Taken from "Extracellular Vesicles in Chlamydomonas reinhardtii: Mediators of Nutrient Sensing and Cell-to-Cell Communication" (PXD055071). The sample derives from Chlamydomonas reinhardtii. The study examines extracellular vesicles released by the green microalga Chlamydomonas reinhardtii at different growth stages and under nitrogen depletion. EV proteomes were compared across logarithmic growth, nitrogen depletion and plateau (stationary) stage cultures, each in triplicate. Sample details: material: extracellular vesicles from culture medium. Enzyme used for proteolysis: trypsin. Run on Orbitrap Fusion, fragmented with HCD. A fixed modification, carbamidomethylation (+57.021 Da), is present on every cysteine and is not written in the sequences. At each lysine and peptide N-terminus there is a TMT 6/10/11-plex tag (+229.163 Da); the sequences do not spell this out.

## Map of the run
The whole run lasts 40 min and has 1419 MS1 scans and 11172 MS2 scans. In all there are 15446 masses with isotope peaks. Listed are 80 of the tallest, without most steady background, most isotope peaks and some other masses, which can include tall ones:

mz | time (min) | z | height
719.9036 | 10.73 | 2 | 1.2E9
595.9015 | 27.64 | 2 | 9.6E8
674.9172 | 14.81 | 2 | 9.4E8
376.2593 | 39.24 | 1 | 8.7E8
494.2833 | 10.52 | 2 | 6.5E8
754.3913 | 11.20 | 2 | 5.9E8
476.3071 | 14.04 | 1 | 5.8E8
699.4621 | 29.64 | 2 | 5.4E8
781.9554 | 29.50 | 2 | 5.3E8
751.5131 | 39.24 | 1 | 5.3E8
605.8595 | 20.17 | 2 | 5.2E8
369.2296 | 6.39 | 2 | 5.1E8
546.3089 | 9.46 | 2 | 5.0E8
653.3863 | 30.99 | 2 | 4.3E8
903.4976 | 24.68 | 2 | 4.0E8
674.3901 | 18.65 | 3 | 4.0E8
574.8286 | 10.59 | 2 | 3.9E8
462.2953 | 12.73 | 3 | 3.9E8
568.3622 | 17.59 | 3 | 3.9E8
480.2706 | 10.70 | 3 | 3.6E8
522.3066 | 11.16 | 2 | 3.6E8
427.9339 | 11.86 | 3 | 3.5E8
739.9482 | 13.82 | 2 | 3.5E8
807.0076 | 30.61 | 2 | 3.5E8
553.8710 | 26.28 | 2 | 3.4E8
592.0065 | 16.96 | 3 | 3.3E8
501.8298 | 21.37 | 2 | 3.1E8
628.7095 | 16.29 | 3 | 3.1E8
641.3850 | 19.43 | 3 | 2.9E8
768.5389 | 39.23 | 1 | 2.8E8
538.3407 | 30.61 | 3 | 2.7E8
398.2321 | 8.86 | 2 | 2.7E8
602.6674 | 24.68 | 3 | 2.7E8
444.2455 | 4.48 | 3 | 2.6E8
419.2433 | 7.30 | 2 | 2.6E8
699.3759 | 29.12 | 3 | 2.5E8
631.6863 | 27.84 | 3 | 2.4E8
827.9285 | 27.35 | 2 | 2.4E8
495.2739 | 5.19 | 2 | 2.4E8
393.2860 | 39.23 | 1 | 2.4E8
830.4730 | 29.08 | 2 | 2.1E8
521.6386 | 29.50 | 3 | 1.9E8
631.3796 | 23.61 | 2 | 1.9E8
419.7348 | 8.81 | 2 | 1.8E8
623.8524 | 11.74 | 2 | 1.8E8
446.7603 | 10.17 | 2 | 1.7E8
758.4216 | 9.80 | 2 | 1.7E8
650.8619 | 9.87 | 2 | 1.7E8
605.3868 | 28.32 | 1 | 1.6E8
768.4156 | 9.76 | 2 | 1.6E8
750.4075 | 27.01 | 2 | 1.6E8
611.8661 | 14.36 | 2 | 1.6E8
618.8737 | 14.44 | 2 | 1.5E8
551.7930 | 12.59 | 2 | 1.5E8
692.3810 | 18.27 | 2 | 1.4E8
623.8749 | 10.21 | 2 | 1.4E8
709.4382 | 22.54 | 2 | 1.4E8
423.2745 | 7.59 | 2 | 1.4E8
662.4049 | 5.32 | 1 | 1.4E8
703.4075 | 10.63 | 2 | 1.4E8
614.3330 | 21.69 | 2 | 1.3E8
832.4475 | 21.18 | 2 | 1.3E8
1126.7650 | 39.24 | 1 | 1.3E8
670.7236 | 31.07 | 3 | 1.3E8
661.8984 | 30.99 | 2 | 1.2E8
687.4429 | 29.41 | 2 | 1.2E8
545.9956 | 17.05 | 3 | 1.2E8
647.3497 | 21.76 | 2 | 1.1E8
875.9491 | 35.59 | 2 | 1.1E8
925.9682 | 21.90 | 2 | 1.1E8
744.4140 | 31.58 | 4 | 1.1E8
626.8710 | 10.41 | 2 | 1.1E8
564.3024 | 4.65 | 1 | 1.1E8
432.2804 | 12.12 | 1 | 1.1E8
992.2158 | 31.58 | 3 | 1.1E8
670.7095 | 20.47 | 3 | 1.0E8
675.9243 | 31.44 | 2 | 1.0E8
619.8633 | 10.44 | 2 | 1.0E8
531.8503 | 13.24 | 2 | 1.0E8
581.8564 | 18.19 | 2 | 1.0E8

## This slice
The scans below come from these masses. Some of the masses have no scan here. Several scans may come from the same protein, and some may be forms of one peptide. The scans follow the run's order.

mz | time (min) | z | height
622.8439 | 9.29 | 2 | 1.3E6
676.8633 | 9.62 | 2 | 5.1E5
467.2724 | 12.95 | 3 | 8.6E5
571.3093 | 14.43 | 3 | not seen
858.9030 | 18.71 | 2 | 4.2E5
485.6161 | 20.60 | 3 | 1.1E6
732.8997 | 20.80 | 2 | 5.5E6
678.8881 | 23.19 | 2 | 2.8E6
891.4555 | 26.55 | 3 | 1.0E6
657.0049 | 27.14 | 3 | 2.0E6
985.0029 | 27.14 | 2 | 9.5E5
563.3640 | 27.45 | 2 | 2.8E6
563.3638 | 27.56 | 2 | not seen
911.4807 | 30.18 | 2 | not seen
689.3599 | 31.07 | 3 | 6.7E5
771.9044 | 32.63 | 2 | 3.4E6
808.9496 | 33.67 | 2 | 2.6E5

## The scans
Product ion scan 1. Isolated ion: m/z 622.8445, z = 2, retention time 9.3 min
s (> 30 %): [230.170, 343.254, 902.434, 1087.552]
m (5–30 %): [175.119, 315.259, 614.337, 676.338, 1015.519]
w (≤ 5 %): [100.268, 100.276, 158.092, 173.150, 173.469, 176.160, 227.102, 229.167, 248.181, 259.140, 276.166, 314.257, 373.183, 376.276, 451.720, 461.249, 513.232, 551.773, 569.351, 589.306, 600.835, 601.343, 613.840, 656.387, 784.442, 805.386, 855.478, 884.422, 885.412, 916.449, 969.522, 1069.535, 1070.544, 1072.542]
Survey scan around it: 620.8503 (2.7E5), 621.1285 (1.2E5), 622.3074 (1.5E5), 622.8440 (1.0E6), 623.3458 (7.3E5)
Sequence: IPESQANTR (0.99)
Labelled peaks:
mz,ion
158.092,y1-NH3
175.119,y1
227.102,PE internal
230.170,tag ion
259.140,y2-NH3
276.166,y2
315.259,a1
343.254,b1
373.183,y3-NH3
451.720,y8²⁺
461.249,y4
513.232,PESQA internal
569.351,b3
589.306,y5
613.840,precursor-H2O²⁺
614.337,precursor-NH3²⁺
656.387,b4
676.338,y6
784.442,b5
805.386,y7
855.478,b6
884.422,y8-H2O
885.412,y8-NH3
902.434,y8
969.522,b7

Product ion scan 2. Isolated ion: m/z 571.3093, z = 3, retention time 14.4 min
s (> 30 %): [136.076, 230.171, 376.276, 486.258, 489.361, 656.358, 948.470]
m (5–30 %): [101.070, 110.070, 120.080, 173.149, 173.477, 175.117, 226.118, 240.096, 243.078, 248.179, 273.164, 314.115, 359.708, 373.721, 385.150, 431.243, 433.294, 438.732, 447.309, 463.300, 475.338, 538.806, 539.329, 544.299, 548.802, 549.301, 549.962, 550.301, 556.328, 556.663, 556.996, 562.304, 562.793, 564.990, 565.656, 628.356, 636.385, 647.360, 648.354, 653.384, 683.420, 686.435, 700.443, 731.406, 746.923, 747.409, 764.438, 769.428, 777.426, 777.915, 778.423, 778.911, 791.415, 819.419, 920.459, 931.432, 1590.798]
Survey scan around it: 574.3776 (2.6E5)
Sequence: NSPQYEQM(+15.99)LK (0.99)
Labelled peaks:
mz,ion
101.070,Q immonium
136.076,Y immonium
230.171,tag ion
376.276,y1
431.243,b2
438.732,y5-NH3²⁺
489.361,y2
636.385,y3
656.358,b4
819.419,b5
931.432,b6-NH3
948.470,b6

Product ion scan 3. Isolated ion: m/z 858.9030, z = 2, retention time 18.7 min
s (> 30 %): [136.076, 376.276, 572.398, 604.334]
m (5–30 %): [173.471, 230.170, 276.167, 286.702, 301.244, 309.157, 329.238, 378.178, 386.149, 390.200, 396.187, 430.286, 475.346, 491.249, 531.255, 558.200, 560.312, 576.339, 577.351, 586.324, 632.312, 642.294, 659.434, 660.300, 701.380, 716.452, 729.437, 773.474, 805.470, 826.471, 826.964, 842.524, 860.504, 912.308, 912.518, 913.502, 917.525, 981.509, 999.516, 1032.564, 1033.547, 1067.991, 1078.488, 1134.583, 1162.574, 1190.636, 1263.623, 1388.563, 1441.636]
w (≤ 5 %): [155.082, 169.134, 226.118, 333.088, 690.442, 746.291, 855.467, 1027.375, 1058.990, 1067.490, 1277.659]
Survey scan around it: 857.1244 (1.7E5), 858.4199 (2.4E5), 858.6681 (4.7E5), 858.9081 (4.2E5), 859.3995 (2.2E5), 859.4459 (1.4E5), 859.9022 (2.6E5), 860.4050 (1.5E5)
Sequence: VTFIDNSCCDTR (0.90)
Labelled peaks:
mz,ion
230.170,tag ion
276.167,y2
301.244,a1
329.238,b1
430.286,b2
577.351,b3
690.442,b4
805.470,b5
1027.375,y8
1388.563,y11
1441.636,b10

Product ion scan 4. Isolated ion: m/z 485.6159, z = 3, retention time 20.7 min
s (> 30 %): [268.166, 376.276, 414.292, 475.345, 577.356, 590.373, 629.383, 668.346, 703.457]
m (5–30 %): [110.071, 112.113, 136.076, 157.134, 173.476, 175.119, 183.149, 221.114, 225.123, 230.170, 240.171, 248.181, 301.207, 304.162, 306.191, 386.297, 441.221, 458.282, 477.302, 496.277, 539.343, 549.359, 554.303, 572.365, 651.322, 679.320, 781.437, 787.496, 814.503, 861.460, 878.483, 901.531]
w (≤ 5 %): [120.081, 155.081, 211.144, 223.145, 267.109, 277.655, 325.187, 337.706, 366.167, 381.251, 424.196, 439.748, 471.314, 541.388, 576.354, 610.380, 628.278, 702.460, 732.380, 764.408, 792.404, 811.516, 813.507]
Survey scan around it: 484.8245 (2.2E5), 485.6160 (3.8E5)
Sequence: AIYPLNLHER (0.99)
Labelled peaks:
mz,ion
110.071,H immonium
136.076,Y immonium
175.119,y1
183.149,PL-CO internal
211.144,PL internal
221.114,y3²⁺
230.170,tag ion
267.109,HE internal
277.655,y4²⁺
301.207,b1
304.162,y2
325.187,PLN internal
386.297,a2
414.292,b2
424.196,y3-NH3
439.748,y7²⁺
441.221,y3
549.359,a3
554.303,y4
577.356,b3
651.322,y5-NH3
668.346,y5
764.408,y6-NH3
781.437,y6
787.496,b5
861.460,y7-NH3
878.483,y7
901.531,b6

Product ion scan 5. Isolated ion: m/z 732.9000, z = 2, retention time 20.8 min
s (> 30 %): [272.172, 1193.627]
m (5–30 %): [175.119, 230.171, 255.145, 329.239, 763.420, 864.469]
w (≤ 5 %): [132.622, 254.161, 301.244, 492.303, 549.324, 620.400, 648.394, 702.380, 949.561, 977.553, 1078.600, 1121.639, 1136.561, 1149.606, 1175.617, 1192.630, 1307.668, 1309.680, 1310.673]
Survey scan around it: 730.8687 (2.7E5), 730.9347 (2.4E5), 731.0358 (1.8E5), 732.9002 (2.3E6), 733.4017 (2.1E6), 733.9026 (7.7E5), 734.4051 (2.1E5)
Sequence: VYGVDTLTDPR (0.99)
Labelled peaks:
mz,ion
175.119,y1
230.171,tag ion
254.161,y2-H2O
255.145,y2-NH3
272.172,y2
301.244,a1
329.239,b1
492.303,b2
549.324,b3
620.400,a4
648.394,b4
702.380,y6
763.420,b5
864.469,b6
949.561,a7
977.553,b7
1078.600,b8
1136.561,y10
1175.617,b9-H2O
1193.627,b9

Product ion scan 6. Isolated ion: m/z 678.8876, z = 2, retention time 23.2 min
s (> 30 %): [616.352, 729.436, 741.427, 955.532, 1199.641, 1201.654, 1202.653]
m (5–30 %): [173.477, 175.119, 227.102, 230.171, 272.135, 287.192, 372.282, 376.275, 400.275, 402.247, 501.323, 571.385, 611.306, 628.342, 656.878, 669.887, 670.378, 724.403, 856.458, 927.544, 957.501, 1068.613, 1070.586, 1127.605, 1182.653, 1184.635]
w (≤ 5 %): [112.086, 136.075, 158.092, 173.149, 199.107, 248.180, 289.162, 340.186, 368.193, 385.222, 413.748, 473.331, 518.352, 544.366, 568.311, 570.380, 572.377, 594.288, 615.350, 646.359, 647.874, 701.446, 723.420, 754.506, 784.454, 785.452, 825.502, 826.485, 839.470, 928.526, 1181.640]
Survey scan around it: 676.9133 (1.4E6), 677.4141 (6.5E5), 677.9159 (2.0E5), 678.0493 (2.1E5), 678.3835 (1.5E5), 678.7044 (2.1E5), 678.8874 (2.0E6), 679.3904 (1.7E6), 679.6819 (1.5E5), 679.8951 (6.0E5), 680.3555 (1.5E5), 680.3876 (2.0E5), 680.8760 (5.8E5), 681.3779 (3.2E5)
Sequence: GITDLPELNR (0.99)
Labelled peaks:
mz,ion
112.086,R-NH3 immonium
158.092,y1-NH3
175.119,y1
199.107,PE-CO internal
227.102,PE internal
230.171,tag ion
272.135,y2-NH3
287.192,b1
289.162,y2
340.186,LPE internal
372.282,a2
385.222,y3-NH3
400.275,b2
402.247,y3
473.331,a3
501.323,b3
616.352,b4
628.342,y5
669.887,precursor-H2O²⁺
670.378,precursor-NH3²⁺
701.446,a5
723.420,y6-H2O
724.403,y6-NH3
729.436,b5
741.427,y6
826.485,b6
856.458,y7
955.532,b7
957.501,y8
1068.613,b8
1070.586,y9
1182.653,b9

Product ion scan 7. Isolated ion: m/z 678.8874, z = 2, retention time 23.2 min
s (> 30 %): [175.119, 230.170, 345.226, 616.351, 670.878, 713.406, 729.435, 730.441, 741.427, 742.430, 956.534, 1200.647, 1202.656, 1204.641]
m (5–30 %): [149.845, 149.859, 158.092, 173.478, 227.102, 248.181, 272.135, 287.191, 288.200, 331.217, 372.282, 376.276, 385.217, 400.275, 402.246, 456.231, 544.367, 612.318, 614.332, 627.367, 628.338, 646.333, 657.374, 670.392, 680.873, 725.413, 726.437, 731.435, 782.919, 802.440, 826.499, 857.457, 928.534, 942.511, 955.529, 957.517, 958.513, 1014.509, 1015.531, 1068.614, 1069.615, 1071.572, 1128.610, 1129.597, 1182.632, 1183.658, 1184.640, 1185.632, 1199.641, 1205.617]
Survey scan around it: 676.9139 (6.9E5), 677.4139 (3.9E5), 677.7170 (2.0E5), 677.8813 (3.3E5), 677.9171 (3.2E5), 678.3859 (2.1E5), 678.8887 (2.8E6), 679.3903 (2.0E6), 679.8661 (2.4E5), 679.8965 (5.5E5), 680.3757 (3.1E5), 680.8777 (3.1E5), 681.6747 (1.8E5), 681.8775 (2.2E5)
The same precursor as scan 6 and at about the same time. The peaks in common include scan 6's b4, b5, b7, b8, y1, y3, y5 and y6.
Sequence: GITDLPELNR (0.99)
Labelled peaks:
mz,ion
158.092,y1-NH3
175.119,y1
230.170,tag ion
272.135,y2-NH3
287.191,b1
372.282,a2
385.217,y3-NH3
400.275,b2
402.246,y3
616.351,b4
628.338,y5
729.435,b5
741.427,y6
955.529,b7
1068.614,b8

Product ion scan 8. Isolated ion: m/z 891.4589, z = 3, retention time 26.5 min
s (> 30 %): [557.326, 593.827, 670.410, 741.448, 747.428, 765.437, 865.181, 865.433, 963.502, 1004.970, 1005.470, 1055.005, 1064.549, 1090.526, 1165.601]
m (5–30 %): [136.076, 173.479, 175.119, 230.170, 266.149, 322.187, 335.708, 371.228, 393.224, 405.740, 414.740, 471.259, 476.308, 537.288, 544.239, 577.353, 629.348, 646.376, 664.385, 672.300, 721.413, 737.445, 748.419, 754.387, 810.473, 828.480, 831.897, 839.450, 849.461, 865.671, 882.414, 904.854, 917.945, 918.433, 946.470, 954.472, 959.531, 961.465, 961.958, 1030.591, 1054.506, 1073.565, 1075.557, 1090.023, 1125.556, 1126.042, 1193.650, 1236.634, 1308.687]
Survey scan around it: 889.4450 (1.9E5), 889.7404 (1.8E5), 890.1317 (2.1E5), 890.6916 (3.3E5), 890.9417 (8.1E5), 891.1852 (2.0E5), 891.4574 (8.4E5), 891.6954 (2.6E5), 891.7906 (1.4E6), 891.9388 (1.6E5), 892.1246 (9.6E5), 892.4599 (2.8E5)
Sequence: FVTSTPPAYDQATTNTNQLAFR (0.99)
Labelled peaks:
mz,ion
136.076,Y immonium
175.119,y1
230.170,tag ion
266.149,PPA internal
322.187,y2
393.224,y3
476.308,b2
544.239,PPAYD internal
577.353,b3
646.376,b4-H2O
664.385,b4
672.300,PPAYDQ internal
737.445,a5
747.428,b5-H2O
748.419,y6
765.437,b5
849.461,y7
946.470,y8-NH3
954.472,y17²⁺
959.531,b7
963.502,y8
1030.591,b8
1064.549,y9
1090.023,y20-H2O²⁺
1090.526,y20-NH3²⁺
1165.601,y10
1193.650,b9
1236.634,y11
1308.687,b10

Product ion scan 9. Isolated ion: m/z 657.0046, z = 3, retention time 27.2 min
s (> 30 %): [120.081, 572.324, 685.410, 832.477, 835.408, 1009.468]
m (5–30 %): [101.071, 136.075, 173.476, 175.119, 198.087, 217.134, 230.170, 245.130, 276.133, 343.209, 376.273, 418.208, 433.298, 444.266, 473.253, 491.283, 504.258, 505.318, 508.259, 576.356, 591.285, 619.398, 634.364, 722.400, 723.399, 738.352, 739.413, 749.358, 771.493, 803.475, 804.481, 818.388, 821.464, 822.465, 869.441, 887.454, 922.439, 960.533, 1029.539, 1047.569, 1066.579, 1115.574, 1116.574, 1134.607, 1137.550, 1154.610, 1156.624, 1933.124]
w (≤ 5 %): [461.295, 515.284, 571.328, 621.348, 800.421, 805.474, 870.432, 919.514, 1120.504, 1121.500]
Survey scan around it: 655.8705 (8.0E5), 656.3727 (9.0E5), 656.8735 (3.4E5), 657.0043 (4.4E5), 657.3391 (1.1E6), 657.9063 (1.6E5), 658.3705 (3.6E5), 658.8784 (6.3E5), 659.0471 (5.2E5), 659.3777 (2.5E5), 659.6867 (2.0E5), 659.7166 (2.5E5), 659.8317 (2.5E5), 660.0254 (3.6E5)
Sequence: DVQLFQSSPFSSAGNR (0.99)
Labelled peaks:
mz,ion
101.071,Q immonium
120.081,F immonium
175.119,y1
217.134,PF-CO internal
230.170,tag ion
245.130,PF internal
276.133,FQ internal
418.208,y8²⁺
444.266,b2
504.258,y5
572.324,b3
591.285,y6
685.410,b4
738.352,y7
804.481,a5
818.388,y8-NH3
832.477,b5
835.408,y8
922.439,y9
960.533,b6
1009.468,y10
1047.569,b7
1120.504,y11-NH3
1121.500,y11-NH3 iso1
1134.607,b8

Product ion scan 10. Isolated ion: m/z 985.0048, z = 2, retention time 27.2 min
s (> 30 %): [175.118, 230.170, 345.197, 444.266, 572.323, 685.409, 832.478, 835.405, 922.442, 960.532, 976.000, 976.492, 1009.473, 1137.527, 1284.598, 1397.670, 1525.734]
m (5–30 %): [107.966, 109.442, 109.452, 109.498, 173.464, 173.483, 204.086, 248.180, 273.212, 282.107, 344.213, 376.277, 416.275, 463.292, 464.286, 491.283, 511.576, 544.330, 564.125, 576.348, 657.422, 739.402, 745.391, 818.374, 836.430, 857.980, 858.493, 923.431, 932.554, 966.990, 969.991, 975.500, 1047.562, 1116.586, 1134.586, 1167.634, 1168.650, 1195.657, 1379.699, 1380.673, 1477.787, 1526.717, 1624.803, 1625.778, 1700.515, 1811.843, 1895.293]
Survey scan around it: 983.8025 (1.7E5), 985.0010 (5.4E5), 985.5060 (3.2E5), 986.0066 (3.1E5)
The same neutral mass as scan 9, in a different charge state and at about the same time. Recurring here: that scan's b5, b6, b7, b8, y1, y8, y9 and y10.
Sequence: DVQLFQSSPFSSAGNR (0.99)
Labelled peaks:
mz,ion
175.118,y1
230.170,tag ion
345.197,b1
416.275,a2
444.266,b2
544.330,a3
572.323,b3
685.409,b4
818.374,y8-NH3
832.478,b5
835.405,y8
922.442,y9
960.532,b6
976.000,precursor-H2O²⁺
976.492,precursor-NH3²⁺
1009.473,y10
1047.562,b7
1116.586,b8-H2O
1134.586,b8
1137.527,y11
1284.598,y12
1380.673,y13-NH3
1397.670,y13
1525.734,y14
1624.803,y15

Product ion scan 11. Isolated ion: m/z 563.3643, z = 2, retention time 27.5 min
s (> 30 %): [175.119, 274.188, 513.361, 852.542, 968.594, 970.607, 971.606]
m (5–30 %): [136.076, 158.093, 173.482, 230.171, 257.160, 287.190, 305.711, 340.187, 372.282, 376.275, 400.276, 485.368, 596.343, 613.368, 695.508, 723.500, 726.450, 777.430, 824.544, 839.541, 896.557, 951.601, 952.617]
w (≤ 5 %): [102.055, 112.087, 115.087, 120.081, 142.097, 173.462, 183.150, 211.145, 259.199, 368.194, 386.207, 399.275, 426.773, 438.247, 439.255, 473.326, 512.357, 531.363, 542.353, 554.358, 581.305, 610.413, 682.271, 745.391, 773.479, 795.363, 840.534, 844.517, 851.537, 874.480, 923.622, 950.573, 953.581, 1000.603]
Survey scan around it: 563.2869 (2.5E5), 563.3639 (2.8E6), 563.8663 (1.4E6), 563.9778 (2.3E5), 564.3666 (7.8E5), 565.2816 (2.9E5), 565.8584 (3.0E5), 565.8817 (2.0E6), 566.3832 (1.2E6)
Sequence: GLLPLEVR (0.99)
Labelled peaks:
mz,ion
102.055,E immonium
112.087,R-NH3 immonium
158.093,y1-NH3
175.119,y1
183.150,LP-CO internal
211.145,LP internal
230.171,tag ion
257.160,y2-NH3
259.199,a1
274.188,y2
287.190,b1
340.187,PLE internal
372.282,a2
386.207,y3-NH3
400.276,b2
439.255,PLEV internal
485.368,a3
513.361,b3
554.358,precursor-H2O²⁺
596.343,y5-NH3
610.413,b4
613.368,y5
695.508,a5
723.500,b5
726.450,y6
824.544,a6
839.541,y7
852.542,b6
951.601,b7

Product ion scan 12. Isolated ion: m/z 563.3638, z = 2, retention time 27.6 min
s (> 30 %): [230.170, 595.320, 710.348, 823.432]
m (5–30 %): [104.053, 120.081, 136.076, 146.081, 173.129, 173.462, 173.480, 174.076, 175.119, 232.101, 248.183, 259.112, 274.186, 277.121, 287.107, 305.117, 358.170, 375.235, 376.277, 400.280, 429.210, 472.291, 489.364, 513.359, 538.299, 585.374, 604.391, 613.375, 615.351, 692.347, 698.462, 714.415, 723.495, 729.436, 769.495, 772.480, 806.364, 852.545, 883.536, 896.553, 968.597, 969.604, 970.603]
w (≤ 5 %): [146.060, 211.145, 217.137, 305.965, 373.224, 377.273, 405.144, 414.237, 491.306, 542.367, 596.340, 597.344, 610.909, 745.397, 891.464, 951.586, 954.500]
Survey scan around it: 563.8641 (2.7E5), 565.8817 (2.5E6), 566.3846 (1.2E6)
The same precursor as scan 11 and at about the same time. The peaks in common include scan 11's b2, b3, b5, b6, y1, y2 and y5.
Sequence: GLLPLEVR (0.90)
Labelled peaks:
mz,ion
175.119,y1
230.170,tag ion
274.186,y2
400.280,b2
513.359,b3
596.340,y5-NH3
613.375,y5
723.495,b5
852.545,b6

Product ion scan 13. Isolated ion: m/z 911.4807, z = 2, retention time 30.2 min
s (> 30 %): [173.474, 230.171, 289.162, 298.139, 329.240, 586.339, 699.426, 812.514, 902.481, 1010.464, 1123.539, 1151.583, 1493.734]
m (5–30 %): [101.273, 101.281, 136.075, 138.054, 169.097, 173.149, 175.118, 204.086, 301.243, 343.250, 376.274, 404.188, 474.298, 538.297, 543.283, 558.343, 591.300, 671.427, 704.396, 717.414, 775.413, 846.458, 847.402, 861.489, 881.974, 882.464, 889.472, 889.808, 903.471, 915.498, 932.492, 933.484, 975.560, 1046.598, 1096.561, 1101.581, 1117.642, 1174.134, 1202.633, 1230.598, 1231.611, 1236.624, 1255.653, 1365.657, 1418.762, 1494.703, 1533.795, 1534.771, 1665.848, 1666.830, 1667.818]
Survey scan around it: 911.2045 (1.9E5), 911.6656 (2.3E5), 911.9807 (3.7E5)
Sequence: VQEILYAATAEDGGR (0.99)
Labelled peaks:
mz,ion
136.075,Y immonium
175.118,y1
230.171,tag ion
289.162,y3
301.243,a1
329.240,b1
404.188,y4
558.343,a3
586.339,b3
671.427,a4
699.426,b4
812.514,b5
847.402,y9
902.481,precursor-H2O²⁺
975.560,b6
1010.464,y10
1046.598,b7
1117.642,b8
1123.539,y11
1236.624,y12
1365.657,y13
1418.762,b11
1493.734,y14
1533.795,b12

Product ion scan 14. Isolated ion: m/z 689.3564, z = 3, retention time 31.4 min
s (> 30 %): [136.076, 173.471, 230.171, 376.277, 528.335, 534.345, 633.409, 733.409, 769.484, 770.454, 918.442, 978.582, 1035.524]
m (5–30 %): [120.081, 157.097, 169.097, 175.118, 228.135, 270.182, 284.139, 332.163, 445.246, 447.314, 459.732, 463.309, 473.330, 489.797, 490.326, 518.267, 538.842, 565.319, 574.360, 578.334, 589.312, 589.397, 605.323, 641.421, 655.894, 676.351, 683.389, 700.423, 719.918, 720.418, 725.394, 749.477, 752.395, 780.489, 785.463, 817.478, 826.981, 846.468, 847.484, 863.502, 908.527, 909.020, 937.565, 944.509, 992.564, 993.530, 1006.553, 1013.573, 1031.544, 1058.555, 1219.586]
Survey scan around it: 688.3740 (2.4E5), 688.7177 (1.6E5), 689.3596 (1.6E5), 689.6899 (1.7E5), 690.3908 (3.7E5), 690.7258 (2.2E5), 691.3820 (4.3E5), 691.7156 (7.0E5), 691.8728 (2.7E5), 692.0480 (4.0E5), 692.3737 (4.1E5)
Sequence: SQSGSNQLPWFTDITR (0.85)
Labelled peaks:
mz,ion
120.081,F immonium
175.118,y1
230.171,tag ion
518.267,y8²⁺
589.312,b4
605.323,y5
676.351,b5
752.395,y6
918.442,b7
1031.544,b8
1035.524,y8

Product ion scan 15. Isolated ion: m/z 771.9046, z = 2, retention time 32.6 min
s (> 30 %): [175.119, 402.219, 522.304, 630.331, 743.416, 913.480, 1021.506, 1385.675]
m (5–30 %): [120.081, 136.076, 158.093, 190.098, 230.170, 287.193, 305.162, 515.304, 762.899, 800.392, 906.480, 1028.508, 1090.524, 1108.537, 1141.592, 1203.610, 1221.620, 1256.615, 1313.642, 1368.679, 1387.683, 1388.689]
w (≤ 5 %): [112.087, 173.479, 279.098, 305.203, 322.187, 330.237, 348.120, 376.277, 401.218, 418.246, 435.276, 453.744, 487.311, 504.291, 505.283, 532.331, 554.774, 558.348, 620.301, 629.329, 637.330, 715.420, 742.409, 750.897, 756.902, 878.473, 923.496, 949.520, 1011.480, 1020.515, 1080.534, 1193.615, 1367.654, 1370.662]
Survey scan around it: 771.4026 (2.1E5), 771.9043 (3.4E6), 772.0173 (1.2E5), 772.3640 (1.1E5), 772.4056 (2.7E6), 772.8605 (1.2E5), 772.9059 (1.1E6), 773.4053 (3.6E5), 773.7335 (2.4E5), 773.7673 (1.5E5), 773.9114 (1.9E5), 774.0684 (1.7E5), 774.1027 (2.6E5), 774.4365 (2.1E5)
Sequence: GDIDLYDSLFR (0.99)
Labelled peaks:
mz,ion
112.087,R-NH3 immonium
120.081,F immonium
136.076,Y immonium
158.093,y1-NH3
175.119,y1
230.170,tag ion
279.098,YD internal
287.193,b1
305.162,y2-NH3
322.187,y2
402.219,b2
418.246,y3-NH3
435.276,y3
487.311,a3
504.291,y4-H2O
505.283,y4-NH3
515.304,b3
522.304,y4
620.301,y5-NH3
630.331,b4
637.330,y5
715.420,a5
743.416,b5
762.899,precursor-H2O²⁺
800.392,y6
906.480,b6
913.480,y7
1011.480,y8-NH3
1021.506,b7
1028.508,y8
1090.524,b8-H2O
1108.537,b8
1141.592,y9
1203.610,b9-H2O
1221.620,b9
1256.615,y10
1368.679,b10

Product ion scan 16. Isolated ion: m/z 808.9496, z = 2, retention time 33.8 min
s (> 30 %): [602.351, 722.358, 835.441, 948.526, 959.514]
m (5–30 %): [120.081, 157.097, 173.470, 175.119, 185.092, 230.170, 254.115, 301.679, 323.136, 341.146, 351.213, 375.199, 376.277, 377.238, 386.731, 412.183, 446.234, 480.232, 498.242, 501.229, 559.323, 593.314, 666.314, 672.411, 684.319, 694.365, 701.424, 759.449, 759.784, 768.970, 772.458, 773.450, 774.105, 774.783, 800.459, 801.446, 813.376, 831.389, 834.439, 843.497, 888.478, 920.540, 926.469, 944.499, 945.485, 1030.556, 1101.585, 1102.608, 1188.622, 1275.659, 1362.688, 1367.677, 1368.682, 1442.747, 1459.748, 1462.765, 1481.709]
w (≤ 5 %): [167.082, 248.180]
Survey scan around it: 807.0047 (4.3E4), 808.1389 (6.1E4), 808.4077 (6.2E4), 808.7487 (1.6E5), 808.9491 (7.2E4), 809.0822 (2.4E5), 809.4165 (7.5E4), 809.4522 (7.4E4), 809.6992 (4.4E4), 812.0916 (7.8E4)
Sequence: LAALMDVEEGALR (0.60)
Labelled peaks:
mz,ion
175.119,y1
230.170,tag ion

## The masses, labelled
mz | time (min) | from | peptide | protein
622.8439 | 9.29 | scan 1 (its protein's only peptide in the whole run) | IPESQANTR | Nucleotide-diphospho-sugar transferase domain-containing protein (A0A2K3D8Q7) (rests on one peptide)
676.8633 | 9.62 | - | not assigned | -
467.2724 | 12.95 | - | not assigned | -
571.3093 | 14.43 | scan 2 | NSPQYEQM(+15.99)LK | Eukaryotic translation initiation factor 3 subunit L (A0A2K3CNQ0)
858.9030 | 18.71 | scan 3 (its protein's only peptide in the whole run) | VTFIDNSCCDTR | Uncharacterized protein (A0A2K3DC13) (rests on one peptide)
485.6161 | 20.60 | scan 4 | AIYPLNLHER | Eukaryotic translation initiation factor 3 subunit L (A0A2K3CNQ0)
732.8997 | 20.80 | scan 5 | VYGVDTLTDPR | Uncharacterized protein (A8IFC8)
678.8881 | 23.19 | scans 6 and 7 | GITDLPELNR | RING-type E3 ubiquitin transferase (A0A2K3D8C4)
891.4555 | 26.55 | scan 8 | FVTSTPPAYDQATTNTNQLAFR | Eukaryotic translation initiation factor 3 subunit L (A0A2K3CNQ0)
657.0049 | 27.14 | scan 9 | DVQLFQSSPFSSAGNR | RING-type E3 ubiquitin transferase (A0A2K3D8C4)
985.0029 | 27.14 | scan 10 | DVQLFQSSPFSSAGNR | RING-type E3 ubiquitin transferase (A0A2K3D8C4)
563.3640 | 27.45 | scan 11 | GLLPLEVR | Uncharacterized protein (A8IFC8)
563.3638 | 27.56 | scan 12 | GLLPLEVR | Uncharacterized protein (A8IFC8)
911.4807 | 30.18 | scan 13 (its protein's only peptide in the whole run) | VQEILYAATAEDGGR | Microtubule-associated protein EB1 (Q84TR5) (rests on one peptide)
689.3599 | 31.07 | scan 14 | SQSGSNQLPWFTDITR | RING-type E3 ubiquitin transferase (A0A2K3D8C4)
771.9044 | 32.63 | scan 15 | GDIDLYDSLFR | Eukaryotic translation initiation factor 3 subunit L (A0A2K3CNQ0)
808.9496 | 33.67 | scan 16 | LAALMDVEEGALR (uncertain) | Eukaryotic translation initiation factor 3 subunit L (A0A2K3CNQ0), if the peptide is right

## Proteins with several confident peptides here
- Scans 2, 4, 8 and 15: 4 peptides of Eukaryotic translation initiation factor 3 subunit L (CHLRE_17g697450v5, A0A2K3CNQ0). These scans cover residues 231-240, 292-301, 346-356 and 362-383 of its 530 residues. Scan 16 may belong here too.
- Scans 5, 11 and 12: 2 peptides of Uncharacterized protein (CHLRE_03g166050v5, A8IFC8). These scans cover residues 107-117 and 247-254 of its 477 residues.
- Scans 6, 7, 9, 10 and 14: 3 peptides of RING-type E3 ubiquitin transferase (CHLRE_11g476250v5, A0A2K3D8C4). These scans cover residues 236-245, 336-351 and 371-386 of its 1153 residues.